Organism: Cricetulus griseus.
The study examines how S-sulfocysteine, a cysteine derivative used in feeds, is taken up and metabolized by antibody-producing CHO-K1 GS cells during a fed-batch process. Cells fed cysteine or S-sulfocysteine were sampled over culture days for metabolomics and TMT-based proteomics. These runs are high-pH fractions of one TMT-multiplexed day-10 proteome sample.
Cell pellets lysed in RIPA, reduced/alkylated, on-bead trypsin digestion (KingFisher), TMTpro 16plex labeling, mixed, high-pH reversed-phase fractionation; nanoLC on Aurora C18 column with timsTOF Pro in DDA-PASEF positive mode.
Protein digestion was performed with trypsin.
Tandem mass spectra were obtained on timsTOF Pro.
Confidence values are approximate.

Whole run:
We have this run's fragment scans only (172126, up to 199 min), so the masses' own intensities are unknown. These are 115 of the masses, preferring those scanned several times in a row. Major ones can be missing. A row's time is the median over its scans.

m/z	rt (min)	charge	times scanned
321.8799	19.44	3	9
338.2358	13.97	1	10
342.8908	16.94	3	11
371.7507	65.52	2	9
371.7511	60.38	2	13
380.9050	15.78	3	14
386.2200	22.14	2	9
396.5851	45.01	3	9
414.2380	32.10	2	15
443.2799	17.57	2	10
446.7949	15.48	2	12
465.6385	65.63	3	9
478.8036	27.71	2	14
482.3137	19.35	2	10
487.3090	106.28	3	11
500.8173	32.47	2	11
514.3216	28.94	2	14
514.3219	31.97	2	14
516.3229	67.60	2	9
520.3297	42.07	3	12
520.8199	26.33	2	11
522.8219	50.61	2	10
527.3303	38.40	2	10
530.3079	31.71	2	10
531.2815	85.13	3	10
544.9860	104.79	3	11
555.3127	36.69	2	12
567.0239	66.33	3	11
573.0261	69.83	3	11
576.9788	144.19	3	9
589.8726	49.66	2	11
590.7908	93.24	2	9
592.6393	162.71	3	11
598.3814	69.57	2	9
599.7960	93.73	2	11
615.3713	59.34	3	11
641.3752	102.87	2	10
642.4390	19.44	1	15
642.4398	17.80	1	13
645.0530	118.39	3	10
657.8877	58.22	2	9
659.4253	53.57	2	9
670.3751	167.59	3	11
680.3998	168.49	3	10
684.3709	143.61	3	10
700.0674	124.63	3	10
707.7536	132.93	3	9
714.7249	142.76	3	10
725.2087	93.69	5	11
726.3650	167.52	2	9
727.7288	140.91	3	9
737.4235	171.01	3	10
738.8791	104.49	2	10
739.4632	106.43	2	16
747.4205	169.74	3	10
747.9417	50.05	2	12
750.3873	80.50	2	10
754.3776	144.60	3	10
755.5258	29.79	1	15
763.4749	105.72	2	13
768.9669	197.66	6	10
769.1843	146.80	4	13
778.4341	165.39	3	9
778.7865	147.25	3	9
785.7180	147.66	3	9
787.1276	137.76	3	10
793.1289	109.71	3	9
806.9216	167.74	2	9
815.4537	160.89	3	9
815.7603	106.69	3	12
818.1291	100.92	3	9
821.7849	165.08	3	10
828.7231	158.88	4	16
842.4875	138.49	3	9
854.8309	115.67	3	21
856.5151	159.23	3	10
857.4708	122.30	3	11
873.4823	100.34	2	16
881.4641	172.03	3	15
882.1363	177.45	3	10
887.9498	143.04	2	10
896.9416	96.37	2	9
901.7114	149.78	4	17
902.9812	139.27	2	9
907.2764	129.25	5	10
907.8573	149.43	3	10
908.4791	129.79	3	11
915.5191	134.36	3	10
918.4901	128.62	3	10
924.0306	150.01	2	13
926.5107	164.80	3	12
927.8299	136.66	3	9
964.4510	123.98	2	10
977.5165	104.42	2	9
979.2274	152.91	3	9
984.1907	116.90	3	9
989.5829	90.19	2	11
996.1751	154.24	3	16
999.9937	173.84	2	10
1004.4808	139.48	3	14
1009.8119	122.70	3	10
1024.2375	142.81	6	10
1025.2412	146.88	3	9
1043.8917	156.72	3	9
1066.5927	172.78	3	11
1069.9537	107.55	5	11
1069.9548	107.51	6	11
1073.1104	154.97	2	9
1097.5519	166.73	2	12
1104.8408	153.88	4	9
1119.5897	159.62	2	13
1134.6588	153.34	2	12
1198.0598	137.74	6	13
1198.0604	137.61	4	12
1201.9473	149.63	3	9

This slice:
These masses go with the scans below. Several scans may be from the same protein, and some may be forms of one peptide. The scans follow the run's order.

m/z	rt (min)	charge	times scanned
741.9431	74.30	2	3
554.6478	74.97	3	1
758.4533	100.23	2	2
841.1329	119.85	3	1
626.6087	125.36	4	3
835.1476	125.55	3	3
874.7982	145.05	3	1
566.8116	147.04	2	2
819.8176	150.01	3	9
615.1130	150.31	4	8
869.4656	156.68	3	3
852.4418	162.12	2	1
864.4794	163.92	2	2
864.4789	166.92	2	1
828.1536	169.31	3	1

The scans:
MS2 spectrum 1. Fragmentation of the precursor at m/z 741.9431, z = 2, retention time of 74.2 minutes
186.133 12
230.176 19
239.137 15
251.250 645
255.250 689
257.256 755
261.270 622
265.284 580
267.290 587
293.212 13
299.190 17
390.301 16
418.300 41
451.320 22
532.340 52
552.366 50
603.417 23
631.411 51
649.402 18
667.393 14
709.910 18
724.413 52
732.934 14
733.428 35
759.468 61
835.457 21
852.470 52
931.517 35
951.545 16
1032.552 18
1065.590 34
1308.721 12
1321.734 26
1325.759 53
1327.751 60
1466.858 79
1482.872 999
Sequence: [+304.2071]-LNVQGDTK[+304.2071]
Confidence: strong, 90%
Protein: Carboxylic ester hydrolase (LOC100769145, A0A9J7FJ68)
Peak labels: precursor at 1482.872 | b4 at 759.468 | y5 at 852.470 | b2 at 532.340 | y4 at 724.413 | b3 at 631.411 | y2 at 552.366 | b1 at 418.300 | b6 at 931.517 | precursor-NH3²⁺ at 733.428 | y7 at 1065.590 | a3 at 603.417 | y1 at 451.320 | y5-NH3 at 835.457 | b7 at 1032.552 | y6 at 951.545 | a1 at 390.301 | precursor-H2O²⁺ at 732.934 | y3 at 667.393

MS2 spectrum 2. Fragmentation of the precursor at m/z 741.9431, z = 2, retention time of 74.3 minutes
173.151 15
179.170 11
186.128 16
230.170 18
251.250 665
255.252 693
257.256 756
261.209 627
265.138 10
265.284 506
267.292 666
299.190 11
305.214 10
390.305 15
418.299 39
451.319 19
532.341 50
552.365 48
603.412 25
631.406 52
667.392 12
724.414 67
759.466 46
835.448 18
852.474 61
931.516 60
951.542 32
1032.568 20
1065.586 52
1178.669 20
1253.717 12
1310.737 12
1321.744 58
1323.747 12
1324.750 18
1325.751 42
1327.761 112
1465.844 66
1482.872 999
Same precursor as scan 1 and at about the same time. Shared peaks include that scan's b7, y1, y2, y3, y4, y5, y6 and y7.
Sequence: [+304.2071]-LNVQGDTK[+304.2071]
Confidence: strong, 90%
Protein: Carboxylic ester hydrolase (LOC100769145, A0A9J7FJ68)
Peak labels: precursor at 1482.872 | y4 at 724.414 | y5 at 852.474 | b6 at 931.516 | b3 at 631.406 | y7 at 1065.586 | b2 at 532.341 | y2 at 552.365 | b4 at 759.466 | b1 at 418.299 | y6 at 951.542 | a3 at 603.412 | b7 at 1032.568 | y1 at 451.319 | y5-NH3 at 835.448 | a1 at 390.305 | y3 at 667.392 | intact tag at 305.214

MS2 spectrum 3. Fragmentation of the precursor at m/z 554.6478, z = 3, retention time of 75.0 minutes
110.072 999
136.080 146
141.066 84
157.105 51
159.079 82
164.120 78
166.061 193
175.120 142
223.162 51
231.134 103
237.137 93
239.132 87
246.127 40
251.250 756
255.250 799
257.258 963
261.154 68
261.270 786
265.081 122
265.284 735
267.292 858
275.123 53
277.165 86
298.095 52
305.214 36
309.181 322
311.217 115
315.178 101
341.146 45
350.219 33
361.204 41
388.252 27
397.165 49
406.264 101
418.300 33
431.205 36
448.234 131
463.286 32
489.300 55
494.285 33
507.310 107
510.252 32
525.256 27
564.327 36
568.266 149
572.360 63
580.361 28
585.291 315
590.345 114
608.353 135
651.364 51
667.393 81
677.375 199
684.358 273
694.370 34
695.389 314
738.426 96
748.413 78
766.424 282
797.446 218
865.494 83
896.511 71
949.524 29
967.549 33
Sequence: [+304.2071]-TTTSAVIVHC[+57.0215]LR
Confidence: very strong, 99%
Protein: Carboxylic ester hydrolase (LOC100769145, A0A9J7FJ68)
Peak labels: imm(H) at 110.072 | y4 at 585.291 | b4 at 695.389 | b5 at 766.424 | y5 at 684.358 | y6 at 797.446 | b4-H2O at 677.375 | y4-NH3 at 568.266 | y1 at 175.120 | b3 at 608.353 | y3 at 448.234 | b3-H2O at 590.345 | b2 at 507.310 | b1 at 406.264 | a5 at 738.426 | b6 at 865.494 | a4 at 667.393 | b5-H2O at 748.413 | y7 at 896.511 | b2-H2O at 489.300 | int. VHC[+57.0215] at 397.165 | intact tag at 305.214 | y3-NH3 at 431.205 | int. IVH at 350.219 | y8 at 967.549 | int. IVHC[+57.0215] at 510.252 | a3 at 580.361

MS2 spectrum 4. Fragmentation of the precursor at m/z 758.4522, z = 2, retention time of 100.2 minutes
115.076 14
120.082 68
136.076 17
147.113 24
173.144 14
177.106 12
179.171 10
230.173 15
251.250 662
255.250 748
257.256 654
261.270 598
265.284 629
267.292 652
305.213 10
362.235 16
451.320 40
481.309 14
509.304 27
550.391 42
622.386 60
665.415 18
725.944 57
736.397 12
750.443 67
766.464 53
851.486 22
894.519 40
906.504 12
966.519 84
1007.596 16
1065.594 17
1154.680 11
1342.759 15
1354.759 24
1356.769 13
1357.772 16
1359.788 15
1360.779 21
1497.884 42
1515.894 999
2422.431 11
Sequence: [+304.2071]-GFLQTDVK[+304.2071]
Confidence: strong, 90%
Protein: Carboxylic ester hydrolase (LOC100769145, A0A9J7FJ68)
Peak labels: precursor at 1515.894 | b6 at 966.519 | imm(F) at 120.082 | b4 at 750.443 | b3 at 622.386 | y4 at 766.464 | y2 at 550.391 | y5 at 894.519 | y1 at 451.320 | b2 at 509.304 | b5 at 851.486 | y3 at 665.415 | b7 at 1065.594 | b1 at 362.235 | y6 at 1007.596 | a2 at 481.309 | y7 at 1154.680 | intact tag at 305.213

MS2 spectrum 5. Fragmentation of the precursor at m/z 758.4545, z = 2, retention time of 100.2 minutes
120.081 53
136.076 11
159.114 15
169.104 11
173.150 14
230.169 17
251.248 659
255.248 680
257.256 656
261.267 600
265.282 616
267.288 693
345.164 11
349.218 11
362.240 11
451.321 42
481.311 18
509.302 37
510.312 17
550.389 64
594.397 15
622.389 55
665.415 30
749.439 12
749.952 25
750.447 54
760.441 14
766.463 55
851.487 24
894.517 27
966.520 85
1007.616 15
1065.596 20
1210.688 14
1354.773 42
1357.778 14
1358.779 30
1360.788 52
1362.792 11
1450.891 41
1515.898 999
The same precursor as scan 4 and at about the same time. The peaks in common include scan 4's b6, b7, y1, y2, y3, y4, y5 and y6.
Sequence: [+304.2071]-GFLQTDVK[+304.2071]
Confidence: strong, 90%
Protein: Carboxylic ester hydrolase (LOC100769145, A0A9J7FJ68)
Peak labels: precursor at 1515.898 | b6 at 966.520 | y2 at 550.389 | b3 at 622.389 | y4 at 766.463 | b4 at 750.447 | imm(F) at 120.081 | y1 at 451.321 | b2 at 509.302 | y3 at 665.415 | y5 at 894.517 | precursor-NH3²⁺ at 749.952 | b5 at 851.487 | b7 at 1065.596 | a2 at 481.311 | a3 at 594.397 | y6 at 1007.616 | precursor-H2O²⁺ at 749.439 | b1 at 362.240

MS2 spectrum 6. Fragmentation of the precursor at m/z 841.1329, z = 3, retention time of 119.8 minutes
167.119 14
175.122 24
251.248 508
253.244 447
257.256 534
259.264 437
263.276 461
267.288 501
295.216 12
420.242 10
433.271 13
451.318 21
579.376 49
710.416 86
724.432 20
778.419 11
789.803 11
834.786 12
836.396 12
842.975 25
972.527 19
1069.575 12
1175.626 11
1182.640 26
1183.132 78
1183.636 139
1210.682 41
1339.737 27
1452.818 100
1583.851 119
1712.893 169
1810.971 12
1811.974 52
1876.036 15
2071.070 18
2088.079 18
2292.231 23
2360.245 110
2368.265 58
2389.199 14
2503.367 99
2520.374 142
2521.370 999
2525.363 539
Sequence: [+304.2071]-QK[+304.2071]TEDELMEVMQK[+304.2071]
Confidence: strong, 90%
Protein: a variant or close relative of Carboxylic ester hydrolase (LOC100769145, A0A9J7FJ68)
Peak labels: precursor at 2521.370 | b9 at 1712.893 | b8 at 1583.851 | b7 at 1452.818 | y3 at 710.416 | b10 at 1811.974 | y2 at 579.376 | b5 at 1210.682 | b6 at 1339.737 | y7 at 1182.640 | y1 at 451.318 | b12 at 2071.070 | b1 at 433.271 | y6 at 1069.575

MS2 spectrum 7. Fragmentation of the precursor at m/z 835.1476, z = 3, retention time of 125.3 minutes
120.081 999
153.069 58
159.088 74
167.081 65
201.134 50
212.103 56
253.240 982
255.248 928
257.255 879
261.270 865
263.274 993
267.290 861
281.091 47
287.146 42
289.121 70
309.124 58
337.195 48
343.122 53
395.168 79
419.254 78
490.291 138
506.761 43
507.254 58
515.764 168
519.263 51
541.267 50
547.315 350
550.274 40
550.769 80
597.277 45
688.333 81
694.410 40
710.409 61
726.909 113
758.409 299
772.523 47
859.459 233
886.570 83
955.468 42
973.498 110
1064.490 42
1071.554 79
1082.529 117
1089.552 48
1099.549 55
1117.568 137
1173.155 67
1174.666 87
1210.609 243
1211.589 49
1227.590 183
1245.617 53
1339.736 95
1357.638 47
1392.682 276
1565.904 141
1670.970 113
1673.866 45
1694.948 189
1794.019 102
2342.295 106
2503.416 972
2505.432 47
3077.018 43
Sequence: [+304.2071]-QK[+304.2071]TEDELLEVMQK[+304.2071]
Confidence: strong, 90%
Protein: Carboxylic ester hydrolase (LOC100769145, A0A9J7FJ68)
Peak labels: precursor at 2503.416 | b9 at 1694.948 | b8 at 1565.904 | b7²⁺ at 726.909 | b10 at 1794.019 | b6 at 1339.736

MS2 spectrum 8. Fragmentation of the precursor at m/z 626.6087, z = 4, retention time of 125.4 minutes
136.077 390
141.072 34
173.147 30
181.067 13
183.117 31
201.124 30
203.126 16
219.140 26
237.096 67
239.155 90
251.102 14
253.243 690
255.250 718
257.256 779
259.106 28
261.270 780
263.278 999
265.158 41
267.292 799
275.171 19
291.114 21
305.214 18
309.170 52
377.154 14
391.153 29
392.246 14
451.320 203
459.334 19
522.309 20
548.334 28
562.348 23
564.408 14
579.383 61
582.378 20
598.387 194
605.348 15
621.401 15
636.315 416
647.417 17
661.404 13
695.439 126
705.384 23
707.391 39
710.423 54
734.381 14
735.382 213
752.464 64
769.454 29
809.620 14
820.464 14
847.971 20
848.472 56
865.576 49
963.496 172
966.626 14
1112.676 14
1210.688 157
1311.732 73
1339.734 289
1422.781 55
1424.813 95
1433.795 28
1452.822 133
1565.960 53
Sequence: [+304.2071]-QK[+304.2071]TEDELLEVMQK[+304.2071]
Confidence: strong, 90%
Protein: Carboxylic ester hydrolase (LOC100769145, A0A9J7FJ68)
Peak labels: b6 at 1339.734 | y1 at 451.320 | b5 at 1210.688 | b7 at 1452.822 | a6 at 1311.732 | y2 at 579.383 | y3 at 710.423 | b2 at 865.576 | b4²⁺ at 548.334 | y2-NH3 at 562.348 | b9²⁺ at 847.971 | intact tag at 305.214 | b3 at 966.626
Probable co-eluting peptide: [+304.2071]-SEDVLDYGPFK[+304.2071]/3 at m/z 626.67, with y2 at 598.387 | b3 at 636.315 | y3 at 695.439 | b4 at 735.382 | y4 at 752.464 | b5 at 848.472 | b6 at 963.496

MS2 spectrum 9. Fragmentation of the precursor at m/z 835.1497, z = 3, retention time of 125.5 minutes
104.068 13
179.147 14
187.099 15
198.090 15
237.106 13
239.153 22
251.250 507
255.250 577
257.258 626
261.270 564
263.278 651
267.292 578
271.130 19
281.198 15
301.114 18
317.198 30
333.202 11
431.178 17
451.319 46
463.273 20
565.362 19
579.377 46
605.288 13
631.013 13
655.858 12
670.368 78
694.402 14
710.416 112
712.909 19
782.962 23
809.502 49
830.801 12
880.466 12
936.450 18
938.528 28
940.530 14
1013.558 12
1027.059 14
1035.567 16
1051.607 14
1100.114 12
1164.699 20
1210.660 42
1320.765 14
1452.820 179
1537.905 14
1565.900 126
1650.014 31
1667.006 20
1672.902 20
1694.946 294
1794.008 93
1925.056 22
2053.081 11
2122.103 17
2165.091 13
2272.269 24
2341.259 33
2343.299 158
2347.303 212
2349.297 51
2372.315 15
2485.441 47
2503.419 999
Same precursor as scan 7 and at about the same time. Recurring here: scan 7's b8, b9 and b10.
Sequence: [+304.2071]-QK[+304.2071]TEDELLEVMQK[+304.2071]
Confidence: very strong, 99%
Protein: Carboxylic ester hydrolase (LOC100769145, A0A9J7FJ68)
Peak labels: precursor at 2503.419 | b9 at 1694.946 | b7 at 1452.820 | b8 at 1565.900 | y3 at 710.416 | b10 at 1794.008 | b6²⁺ at 670.368 | y1 at 451.319 | y2 at 579.377 | y5 at 938.528 | b11 at 1925.056 | y7 at 1164.699 | a8 at 1537.905 | y6 at 1051.607 | b12²⁺ at 1027.059 | b12 at 2053.081

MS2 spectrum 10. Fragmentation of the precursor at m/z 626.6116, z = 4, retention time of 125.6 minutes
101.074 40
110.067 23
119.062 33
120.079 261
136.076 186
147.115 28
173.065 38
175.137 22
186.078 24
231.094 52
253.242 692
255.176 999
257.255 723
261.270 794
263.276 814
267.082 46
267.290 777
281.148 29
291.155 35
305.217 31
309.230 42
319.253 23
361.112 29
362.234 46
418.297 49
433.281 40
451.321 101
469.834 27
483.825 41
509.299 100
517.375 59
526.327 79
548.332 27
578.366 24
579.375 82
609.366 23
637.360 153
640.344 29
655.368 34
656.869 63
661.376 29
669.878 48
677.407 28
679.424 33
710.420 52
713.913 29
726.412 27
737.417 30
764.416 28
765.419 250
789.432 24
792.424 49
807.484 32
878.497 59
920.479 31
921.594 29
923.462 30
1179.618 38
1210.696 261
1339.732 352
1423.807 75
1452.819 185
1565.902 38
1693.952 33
Same neutral mass as scan 9, in a different charge state and at about the same time. Recurring here: scan 9's b7, b8, y1, y2 and y3.
Sequence: [+304.2071]-QK[+304.2071]TEDELLEVMQK[+304.2071]
Confidence: strong, 90%
Protein: Carboxylic ester hydrolase (LOC100769145, A0A9J7FJ68)
Peak labels: b6 at 1339.732 | b5 at 1210.696 | b7 at 1452.819 | y1 at 451.321 | y2 at 579.375 | y3 at 710.420 | b8 at 1565.902 | intact tag at 305.217 | b6-H2O²⁺ at 661.376 | b4²⁺ at 548.332

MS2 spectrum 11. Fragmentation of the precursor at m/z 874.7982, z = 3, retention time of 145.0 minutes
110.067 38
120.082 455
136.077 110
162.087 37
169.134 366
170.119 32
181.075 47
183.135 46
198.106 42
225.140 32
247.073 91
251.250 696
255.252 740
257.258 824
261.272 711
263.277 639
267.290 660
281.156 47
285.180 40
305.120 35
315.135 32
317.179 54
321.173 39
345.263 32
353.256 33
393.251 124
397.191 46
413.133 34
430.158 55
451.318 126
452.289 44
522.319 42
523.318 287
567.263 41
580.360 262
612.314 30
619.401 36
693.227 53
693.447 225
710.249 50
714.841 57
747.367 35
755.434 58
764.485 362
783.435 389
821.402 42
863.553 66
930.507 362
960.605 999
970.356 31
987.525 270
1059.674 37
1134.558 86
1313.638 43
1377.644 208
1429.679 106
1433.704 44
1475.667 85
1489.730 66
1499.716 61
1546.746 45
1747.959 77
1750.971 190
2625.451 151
Sequence: [+304.2071]-FAPYFGM[+15.9949]NEDAVPVAIEK[+304.2071]
Confidence: very strong, 99%
Protein: Carboxylic ester hydrolase (LOC100769145, A0A9J7FJ68)
Peak labels: y6 at 960.605 | imm(F) at 120.082 | b4 at 783.435 | y4 at 764.485 | b5 at 930.507 | b2 at 523.318 | b6 at 987.525 | y2 at 580.360 | y3 at 693.447 | b9 at 1377.644 | y1 at 451.318 | imm(Y) at 136.077 | b7 at 1134.558 | y5 at 863.553 | b11-CH4SO at 1499.716 | int. NEDA at 430.158 | b1 at 452.289 | y7 at 1059.674

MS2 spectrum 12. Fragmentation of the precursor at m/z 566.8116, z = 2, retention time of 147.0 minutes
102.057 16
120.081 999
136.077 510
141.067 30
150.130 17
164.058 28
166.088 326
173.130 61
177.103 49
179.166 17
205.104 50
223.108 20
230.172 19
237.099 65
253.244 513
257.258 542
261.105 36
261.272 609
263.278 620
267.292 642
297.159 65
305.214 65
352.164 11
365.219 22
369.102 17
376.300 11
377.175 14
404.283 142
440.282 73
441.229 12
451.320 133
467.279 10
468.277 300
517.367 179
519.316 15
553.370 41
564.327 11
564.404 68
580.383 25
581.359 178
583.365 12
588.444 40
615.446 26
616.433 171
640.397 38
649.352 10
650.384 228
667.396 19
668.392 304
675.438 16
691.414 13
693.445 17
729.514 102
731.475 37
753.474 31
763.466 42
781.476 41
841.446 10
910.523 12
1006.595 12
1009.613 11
Sequence: [+304.2071]-YISLEGF
Confidence: very strong, 98%
Protein: Carboxylic ester hydrolase (LOC100769145, A0A9J7FJ68)
Peak labels: imm(F) at 120.081 | imm(Y) at 136.077 | y1 at 166.088 | b3 at 668.392 | b1 at 468.277 | b3-H2O at 650.384 | b2 at 581.359 | a1 at 440.282 | intact tag at 305.214 | b4-H2O at 763.466 | b4 at 781.476 | a2 at 553.370 | a3 at 640.397 | y2 at 223.108 | b5 at 910.523

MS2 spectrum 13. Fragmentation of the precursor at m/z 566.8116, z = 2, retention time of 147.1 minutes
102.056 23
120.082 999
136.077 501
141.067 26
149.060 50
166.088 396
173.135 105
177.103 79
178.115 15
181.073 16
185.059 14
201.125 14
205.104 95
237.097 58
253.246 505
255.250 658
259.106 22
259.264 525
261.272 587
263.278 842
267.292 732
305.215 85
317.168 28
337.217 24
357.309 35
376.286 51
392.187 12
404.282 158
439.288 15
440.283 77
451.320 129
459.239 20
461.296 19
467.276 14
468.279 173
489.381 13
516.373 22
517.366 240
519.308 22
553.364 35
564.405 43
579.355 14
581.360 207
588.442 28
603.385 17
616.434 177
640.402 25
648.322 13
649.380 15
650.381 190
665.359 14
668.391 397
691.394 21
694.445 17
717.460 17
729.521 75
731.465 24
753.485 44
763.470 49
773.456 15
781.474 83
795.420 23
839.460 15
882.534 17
Same precursor as scan 12 and at about the same time. Recurring here: scan 12's b1, b2, b3, b4 and y1.
Sequence: [+304.2071]-YISLEGF
Confidence: strong, 95%
Protein: Carboxylic ester hydrolase (LOC100769145, A0A9J7FJ68)
Peak labels: imm(F) at 120.082 | imm(Y) at 136.077 | b3 at 668.391 | y1 at 166.088 | b2 at 581.360 | b3-H2O at 650.381 | b1 at 468.279 | intact tag at 305.215 | b4 at 781.474 | a1 at 440.283 | b4-H2O at 763.470 | a4 at 753.485 | a2 at 553.364 | a3 at 640.402 | imm(E) at 102.056 | y6 at 665.359

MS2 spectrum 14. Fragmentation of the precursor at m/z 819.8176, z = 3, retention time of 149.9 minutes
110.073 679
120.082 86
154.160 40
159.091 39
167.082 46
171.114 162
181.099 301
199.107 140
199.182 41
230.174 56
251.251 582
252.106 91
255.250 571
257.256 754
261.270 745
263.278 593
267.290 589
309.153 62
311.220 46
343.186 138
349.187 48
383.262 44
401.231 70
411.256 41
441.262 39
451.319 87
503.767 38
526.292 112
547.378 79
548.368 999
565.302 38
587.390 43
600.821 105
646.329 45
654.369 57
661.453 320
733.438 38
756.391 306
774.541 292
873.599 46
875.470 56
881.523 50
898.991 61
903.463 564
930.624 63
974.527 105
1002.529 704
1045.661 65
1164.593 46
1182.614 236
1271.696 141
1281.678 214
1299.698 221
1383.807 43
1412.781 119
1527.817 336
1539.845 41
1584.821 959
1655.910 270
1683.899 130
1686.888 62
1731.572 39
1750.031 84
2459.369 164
Sequence: [+304.2071]-ENHAFVPTVLDGVLLPK[+304.2071]
Confidence: very strong, 99%
Protein: Carboxylic ester hydrolase (LOC100769145, A0A9J7FJ68)
Peak labels: y2 at 548.368 | b12 at 1584.821 | b6 at 1002.529 | imm(H) at 110.073 | b5 at 903.463 | b11 at 1527.817 | y3 at 661.453 | b4 at 756.391 | y4 at 774.541 | a13 at 1655.910 | b8-H2O at 1182.614 | b9 at 1299.698 | b9-H2O at 1281.678 | int. PT-CO at 171.114 | a9 at 1271.696 | int. PT at 199.107 | b3²⁺ at 343.186 | b13 at 1683.899 | b10 at 1412.781 | b8²⁺ at 600.821 | int. NH at 252.106 | y1 at 451.319 | imm(F) at 120.082 | y7 at 1045.661 | y6 at 930.624 | b14²⁺ at 898.991 | a5 at 875.470 | y5 at 873.599 | int. GVLL at 383.262 | int. PTVL at 411.256

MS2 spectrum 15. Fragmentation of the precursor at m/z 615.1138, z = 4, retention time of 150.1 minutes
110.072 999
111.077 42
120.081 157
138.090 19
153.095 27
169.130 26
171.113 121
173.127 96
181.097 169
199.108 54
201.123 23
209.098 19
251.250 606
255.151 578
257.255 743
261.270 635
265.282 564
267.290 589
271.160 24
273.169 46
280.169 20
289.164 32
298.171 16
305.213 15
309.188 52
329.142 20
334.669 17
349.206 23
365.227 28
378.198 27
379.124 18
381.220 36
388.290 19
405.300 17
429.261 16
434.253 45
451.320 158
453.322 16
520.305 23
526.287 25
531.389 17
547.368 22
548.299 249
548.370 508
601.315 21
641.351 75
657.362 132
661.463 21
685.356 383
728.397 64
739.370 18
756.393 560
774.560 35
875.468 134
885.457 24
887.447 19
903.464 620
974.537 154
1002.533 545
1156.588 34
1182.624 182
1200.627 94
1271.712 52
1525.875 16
Same neutral mass as scan 14, at another charge and at about the same time. The peaks in common include scan 14's b4, b5, b6, y1, y2 and y3.
Sequence: [+304.2071]-ENHAFVPTVLDGVLLPK[+304.2071]
Confidence: very strong, 99%
Protein: Carboxylic ester hydrolase (LOC100769145, A0A9J7FJ68)
Peak labels: imm(H) at 110.072 | b5 at 903.464 | b4 at 756.393 | b6 at 1002.533 | y2 at 548.370 | b3 at 685.356 | b2 at 548.299 | b8-H2O at 1182.624 | int. PT-H2O at 181.097 | y1 at 451.320 | imm(F) at 120.081 | a6 at 974.537 | a5 at 875.468 | a3 at 657.362 | int. PT-CO at 171.113 | int. TV-CO at 173.127 | b8 at 1200.627 | b9-H2O²⁺ at 641.351 | a4 at 728.397 | int. PT at 199.108 | b1 at 434.253 | imm(H) iso1 at 111.077 | int. PTVLD at 526.287 | b5-H2O at 885.457 | int. TV at 201.123 | a2 at 520.305 | y3 at 661.463 | b4-NH3 at 739.370 | b3-NH3²⁺ at 334.669 | intact tag at 305.213

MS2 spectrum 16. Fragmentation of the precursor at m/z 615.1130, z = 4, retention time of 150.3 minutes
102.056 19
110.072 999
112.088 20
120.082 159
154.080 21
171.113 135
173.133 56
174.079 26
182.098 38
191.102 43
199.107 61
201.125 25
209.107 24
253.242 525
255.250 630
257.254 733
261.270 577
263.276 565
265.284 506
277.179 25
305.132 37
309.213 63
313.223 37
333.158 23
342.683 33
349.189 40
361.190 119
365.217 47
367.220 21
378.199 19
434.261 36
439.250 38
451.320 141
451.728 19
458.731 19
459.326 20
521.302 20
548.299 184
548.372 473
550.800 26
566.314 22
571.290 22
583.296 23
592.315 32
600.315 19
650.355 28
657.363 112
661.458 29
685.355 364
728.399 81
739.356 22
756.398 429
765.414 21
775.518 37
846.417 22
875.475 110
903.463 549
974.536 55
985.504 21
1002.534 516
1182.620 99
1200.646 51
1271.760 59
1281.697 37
Same precursor as scan 15 and at about the same time. Shared peaks include that scan's b3, b4, b5, b6, b8, y1, y2 and y3.
Sequence: [+304.2071]-ENHAFVPTVLDGVLLPK[+304.2071]
Confidence: very strong, 99%
Protein: Carboxylic ester hydrolase (LOC100769145, A0A9J7FJ68)
Peak labels: imm(H) at 110.072 | b5 at 903.463 | b6 at 1002.534 | y2 at 548.372 | b4 at 756.398 | b3 at 685.355 | b2 at 548.299 | imm(F) at 120.082 | y1 at 451.320 | int. PT-CO at 171.113 | a3 at 657.363 | a5 at 875.475 | b8-H2O at 1182.620 | a4 at 728.399 | int. PT at 199.107 | a6 at 974.536 | b8 at 1200.646 | b9-H2O at 1281.697 | b1 at 434.261 | b8-NH3²⁺ at 592.315 | y3 at 661.458 | b9²⁺ at 650.355 | int. TV at 201.125 | b6-NH3 at 985.504 | imm(E) at 102.056

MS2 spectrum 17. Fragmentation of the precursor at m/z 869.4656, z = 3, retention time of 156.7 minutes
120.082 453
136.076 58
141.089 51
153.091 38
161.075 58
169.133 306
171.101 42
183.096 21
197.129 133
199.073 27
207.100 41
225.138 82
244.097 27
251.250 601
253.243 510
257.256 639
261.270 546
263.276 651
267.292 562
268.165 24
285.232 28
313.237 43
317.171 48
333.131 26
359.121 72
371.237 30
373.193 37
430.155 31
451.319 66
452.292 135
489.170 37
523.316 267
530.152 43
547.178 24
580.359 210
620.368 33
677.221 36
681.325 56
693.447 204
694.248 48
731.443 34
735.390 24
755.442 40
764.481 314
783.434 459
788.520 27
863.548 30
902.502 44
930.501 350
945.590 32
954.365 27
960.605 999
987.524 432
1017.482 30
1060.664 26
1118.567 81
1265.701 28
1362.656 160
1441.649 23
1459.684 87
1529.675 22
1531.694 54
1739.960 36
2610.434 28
Against scan 11, this peptide measures about 16.00 Da lighter. The peaks in common include scan 11's b5, b6, y1, y2, y3, y4, y5 and y6. Shifted by that mass: that scan's b7 to 1118.567.
Sequence: [+304.2071]-FAPYFGMNEDAVPVAIEK[+304.2071]
Confidence: very strong, 99%
Protein: Carboxylic ester hydrolase (LOC100769145, A0A9J7FJ68)
Peak labels: y6 at 960.605 | b4 at 783.434 | imm(F) at 120.082 | b6 at 987.524 | b5 at 930.501 | y4 at 764.481 | int. VP-CO at 169.133 | b2 at 523.316 | y2 at 580.359 | y3 at 693.447 | int. VP at 197.129 | b7 at 1118.567 | int. NED at 359.121 | y1 at 451.319 | imm(Y) at 136.076 | a5 at 902.502 | a4 at 755.442 | b3 at 620.368 | int. NEDA at 430.155 | y5 at 863.548 | int. AVP at 268.165

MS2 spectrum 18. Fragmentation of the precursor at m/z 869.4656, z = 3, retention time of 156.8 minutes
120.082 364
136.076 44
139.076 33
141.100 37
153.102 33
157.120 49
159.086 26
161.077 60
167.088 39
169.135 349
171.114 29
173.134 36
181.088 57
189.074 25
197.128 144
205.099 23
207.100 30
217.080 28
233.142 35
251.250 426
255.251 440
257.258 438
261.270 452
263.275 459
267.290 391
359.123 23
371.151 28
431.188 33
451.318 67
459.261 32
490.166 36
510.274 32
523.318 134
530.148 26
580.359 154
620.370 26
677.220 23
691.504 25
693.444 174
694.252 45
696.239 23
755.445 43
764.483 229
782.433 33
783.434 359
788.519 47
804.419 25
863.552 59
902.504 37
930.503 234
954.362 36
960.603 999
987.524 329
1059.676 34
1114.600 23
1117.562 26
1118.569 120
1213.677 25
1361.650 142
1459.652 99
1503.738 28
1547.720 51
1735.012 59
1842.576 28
The same precursor as scan 17 and at about the same time. Shared peaks include that scan's b6, b7, y1, y2, y3, y4, y5 and y6.
Sequence: [+304.2071]-FAPYFGMNEDAVPVAIEK[+304.2071]
Confidence: very strong, 99%
Protein: Carboxylic ester hydrolase (LOC100769145, A0A9J7FJ68)
Peak labels: y6 at 960.603 | imm(F) at 120.082 | b4 at 783.434 | int. VP-CO at 169.135 | b6 at 987.524 | b5 at 930.503 | y4 at 764.483 | y3 at 693.444 | y2 at 580.359 | int. VP at 197.128 | b9 at 1361.650 | b2 at 523.318 | b7 at 1118.569 | b10-NH3 at 1459.652 | y1 at 451.318 | y5 at 863.552 | b11 at 1547.720 | imm(Y) at 136.076 | a4 at 755.445 | a5 at 902.504 | y7 at 1059.676 | int. AV at 171.114 | b3 at 620.370

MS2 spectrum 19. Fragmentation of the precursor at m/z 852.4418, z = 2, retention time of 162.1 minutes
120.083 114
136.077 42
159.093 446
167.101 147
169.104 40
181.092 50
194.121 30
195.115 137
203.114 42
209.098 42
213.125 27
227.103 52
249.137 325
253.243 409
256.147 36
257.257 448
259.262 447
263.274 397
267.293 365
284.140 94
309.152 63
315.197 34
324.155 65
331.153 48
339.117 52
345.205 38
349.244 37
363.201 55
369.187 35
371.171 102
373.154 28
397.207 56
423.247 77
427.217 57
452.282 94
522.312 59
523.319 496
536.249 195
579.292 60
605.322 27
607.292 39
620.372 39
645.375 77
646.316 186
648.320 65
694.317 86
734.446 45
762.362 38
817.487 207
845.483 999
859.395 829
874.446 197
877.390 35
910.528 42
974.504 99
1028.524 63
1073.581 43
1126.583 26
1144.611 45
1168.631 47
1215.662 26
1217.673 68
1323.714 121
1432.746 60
Sequence: [+304.2071]-FAPPQPPEPWSF
Confidence: weak, 40%
Not ruled out: something else (weak, 60%)
Protein: Carboxylic ester hydrolase (LOC100769145, A0A9J7FJ68), if the peptide is right
Peak labels: b5 at 845.483 | y7 at 859.395 | b2 at 523.319 | imm(W) at 159.093 | a5 at 817.487 | y4 at 536.249 | int. PPQPPE at 646.316 | imm(F) at 120.083 | int. PWS at 371.171 | b1 at 452.282 | int. PPEPWS at 694.317 | int. PPE at 324.155 | b8 at 1168.631 | b3 at 620.372

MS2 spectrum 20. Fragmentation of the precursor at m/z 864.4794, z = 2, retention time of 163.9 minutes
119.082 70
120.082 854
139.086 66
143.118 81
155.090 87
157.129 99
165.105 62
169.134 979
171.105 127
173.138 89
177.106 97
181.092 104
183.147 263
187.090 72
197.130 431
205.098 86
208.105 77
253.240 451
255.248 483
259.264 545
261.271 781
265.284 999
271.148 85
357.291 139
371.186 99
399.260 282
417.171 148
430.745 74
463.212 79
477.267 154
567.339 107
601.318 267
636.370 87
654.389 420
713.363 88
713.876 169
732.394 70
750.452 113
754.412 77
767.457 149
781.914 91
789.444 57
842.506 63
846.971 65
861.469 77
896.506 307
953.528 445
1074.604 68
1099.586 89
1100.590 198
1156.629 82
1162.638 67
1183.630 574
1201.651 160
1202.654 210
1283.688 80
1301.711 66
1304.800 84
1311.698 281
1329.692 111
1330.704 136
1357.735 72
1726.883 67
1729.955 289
Sequence: [+304.2071]-YVSLEGFTQPVAI
Confidence: very strong, 99%
Protein: a variant or close relative of Carboxylic ester hydrolase (LOC100769145, A0A9J7FJ68)
Peak labels: imm(F) at 120.082 | b8-H2O at 1183.630 | b6 at 953.528 | b3 at 654.389 | b5 at 896.506 | y4 at 399.260 | b9-H2O at 1311.698 | b8 iso1 at 1202.654 | b7 at 1100.590 | b8 at 1201.651 | b4 at 767.457 | b9 iso1 at 1330.704 | b9 at 1329.692 | b2 at 567.339 | b3-H2O at 636.370 | y10 at 1074.604 | a9 at 1301.711

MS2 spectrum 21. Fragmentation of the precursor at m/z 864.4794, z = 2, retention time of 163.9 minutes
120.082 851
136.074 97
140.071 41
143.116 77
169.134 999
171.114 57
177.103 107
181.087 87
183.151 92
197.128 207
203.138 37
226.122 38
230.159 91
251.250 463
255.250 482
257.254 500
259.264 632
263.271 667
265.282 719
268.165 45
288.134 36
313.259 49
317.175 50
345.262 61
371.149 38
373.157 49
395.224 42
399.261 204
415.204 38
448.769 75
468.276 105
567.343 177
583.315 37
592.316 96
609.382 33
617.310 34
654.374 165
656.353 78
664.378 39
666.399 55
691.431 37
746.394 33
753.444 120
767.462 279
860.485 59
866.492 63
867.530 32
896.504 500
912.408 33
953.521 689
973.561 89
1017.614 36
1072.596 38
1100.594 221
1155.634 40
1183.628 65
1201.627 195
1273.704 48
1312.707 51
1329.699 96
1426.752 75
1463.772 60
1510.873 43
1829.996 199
The same precursor as scan 20 and at about the same time. Recurring here: that scan's b3, b4, b5, b6, b7, b8, b9 and y4.
Sequence: [+304.2071]-YVSLEGFTQPVAI
Confidence: very strong, 99%
Protein: a variant or close relative of Carboxylic ester hydrolase (LOC100769145, A0A9J7FJ68)
Peak labels: imm(F) at 120.082 | b6 at 953.521 | b5 at 896.504 | b4 at 767.462 | b7 at 1100.594 | y4 at 399.261 | b8 at 1201.627 | b2 at 567.343 | b3 at 654.374 | b1 at 468.276 | imm(Y) at 136.074 | b9 at 1329.699 | b10 at 1426.752 | b8-H2O at 1183.628 | int. PVA at 268.165 | a7 at 1072.596 | y2 at 203.138

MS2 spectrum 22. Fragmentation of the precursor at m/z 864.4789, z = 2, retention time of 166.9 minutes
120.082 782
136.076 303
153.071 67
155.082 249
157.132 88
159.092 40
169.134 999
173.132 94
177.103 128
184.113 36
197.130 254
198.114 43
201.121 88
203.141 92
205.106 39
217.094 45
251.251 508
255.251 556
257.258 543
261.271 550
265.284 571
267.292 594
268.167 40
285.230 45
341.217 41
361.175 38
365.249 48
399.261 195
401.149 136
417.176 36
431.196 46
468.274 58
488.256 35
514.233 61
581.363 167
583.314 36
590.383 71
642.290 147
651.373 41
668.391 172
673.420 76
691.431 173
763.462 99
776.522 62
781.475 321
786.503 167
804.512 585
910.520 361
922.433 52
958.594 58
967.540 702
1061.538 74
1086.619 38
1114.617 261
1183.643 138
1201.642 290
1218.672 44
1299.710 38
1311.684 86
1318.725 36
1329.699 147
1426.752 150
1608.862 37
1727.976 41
Against scan 12, this peptide measures about 595.33 Da heavier. The peaks in common include scan 12's b1, b2, b3, b4 and b5.
Sequence: [+304.2071]-YISLEGFSQPVAI
Confidence: very strong, 99%
Protein: Carboxylic ester hydrolase (LOC100769145, A0A9J7FJ68)
Peak labels: imm(F) at 120.082 | b6 at 967.540 | b5 at 910.520 | b4 at 781.475 | imm(Y) at 136.076 | b8 at 1201.642 | b7 at 1114.617 | y4 at 399.261 | b3 at 668.391 | b2 at 581.363 | b10 at 1426.752 | b9 at 1329.699 | b8-H2O at 1183.643 | b4-H2O at 763.462 | y2 at 203.141 | b9-H2O at 1311.684 | b1 at 468.274 | int. PVA at 268.167 | a7 at 1086.619

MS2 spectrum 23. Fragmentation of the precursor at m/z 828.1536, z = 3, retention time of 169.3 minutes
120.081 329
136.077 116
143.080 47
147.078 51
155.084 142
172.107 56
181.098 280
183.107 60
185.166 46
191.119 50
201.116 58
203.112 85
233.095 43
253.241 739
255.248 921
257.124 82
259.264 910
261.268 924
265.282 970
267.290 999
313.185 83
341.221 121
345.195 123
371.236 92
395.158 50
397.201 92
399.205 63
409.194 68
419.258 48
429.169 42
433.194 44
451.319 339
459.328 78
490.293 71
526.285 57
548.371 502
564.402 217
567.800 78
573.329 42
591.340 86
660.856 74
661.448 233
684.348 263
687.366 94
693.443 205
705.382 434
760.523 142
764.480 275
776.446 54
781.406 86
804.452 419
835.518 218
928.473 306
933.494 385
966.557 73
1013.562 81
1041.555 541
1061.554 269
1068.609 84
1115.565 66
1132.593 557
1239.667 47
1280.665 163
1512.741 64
Sequence: [+304.2071]-ESYPFLPTVIDGVVLPK[+304.2071]
Confidence: very strong, 99%
Protein: a variant or close relative of Carboxylic ester hydrolase (LOC100769145, A0A9J7FJ68)
Peak labels: b6 at 1041.555 | y2 at 548.371 | y1 at 451.319 | imm(F) at 120.081 | b5 at 928.473 | b3 at 684.348 | y3 at 661.448 | y4 at 760.523 | imm(Y) at 136.077 | b4 at 781.406 | a6 at 1013.562 | int. PTVID at 526.285 | b8 at 1239.667

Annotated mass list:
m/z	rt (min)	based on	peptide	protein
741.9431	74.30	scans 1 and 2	[+304.2071]-LNVQGDTK[+304.2071]	Carboxylic ester hydrolase (A0A9J7FJ68)
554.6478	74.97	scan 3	[+304.2071]-TTTSAVIVHC[+57.0215]LR	Carboxylic ester hydrolase (A0A9J7FJ68)
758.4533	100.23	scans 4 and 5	[+304.2071]-GFLQTDVK[+304.2071]	Carboxylic ester hydrolase (A0A9J7FJ68)
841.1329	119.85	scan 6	[+304.2071]-QK[+304.2071]TEDELMEVMQK[+304.2071]	a variant or close relative of Carboxylic ester hydrolase (A0A9J7FJ68)
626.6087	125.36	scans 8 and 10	[+304.2071]-QK[+304.2071]TEDELLEVMQK[+304.2071]	Carboxylic ester hydrolase (A0A9J7FJ68)
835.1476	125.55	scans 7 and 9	[+304.2071]-QK[+304.2071]TEDELLEVMQK[+304.2071]	Carboxylic ester hydrolase (A0A9J7FJ68)
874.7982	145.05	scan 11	[+304.2071]-FAPYFGM[+15.9949]NEDAVPVAIEK[+304.2071]	Carboxylic ester hydrolase (A0A9J7FJ68)
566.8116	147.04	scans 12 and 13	[+304.2071]-YISLEGF	Carboxylic ester hydrolase (A0A9J7FJ68)
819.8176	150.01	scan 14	[+304.2071]-ENHAFVPTVLDGVLLPK[+304.2071]	Carboxylic ester hydrolase (A0A9J7FJ68)
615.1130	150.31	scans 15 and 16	[+304.2071]-ENHAFVPTVLDGVLLPK[+304.2071]	Carboxylic ester hydrolase (A0A9J7FJ68)
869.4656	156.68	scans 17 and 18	[+304.2071]-FAPYFGMNEDAVPVAIEK[+304.2071]	Carboxylic ester hydrolase (A0A9J7FJ68)
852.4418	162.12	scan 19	[+304.2071]-FAPPQPPEPWSF (only a guess)	Carboxylic ester hydrolase (A0A9J7FJ68), if the peptide is right
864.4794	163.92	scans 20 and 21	[+304.2071]-YVSLEGFTQPVAI	a variant or close relative of Carboxylic ester hydrolase (A0A9J7FJ68)
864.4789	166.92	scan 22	[+304.2071]-YISLEGFSQPVAI	Carboxylic ester hydrolase (A0A9J7FJ68)
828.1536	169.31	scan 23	[+304.2071]-ESYPFLPTVIDGVVLPK[+304.2071]	a variant or close relative of Carboxylic ester hydrolase (A0A9J7FJ68)

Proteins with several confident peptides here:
- Scans 1, 2, 3, 4, 5, 6, 7, 8, 9, 10, 11, 12, 13, 14, 15, 16, 17, 18, 20, 21, 22 and 23: 11 peptides of Carboxylic ester hydrolase (LOC100769145, A0A9J7FJ68) or of its close relatives. Scan 19 may belong here too.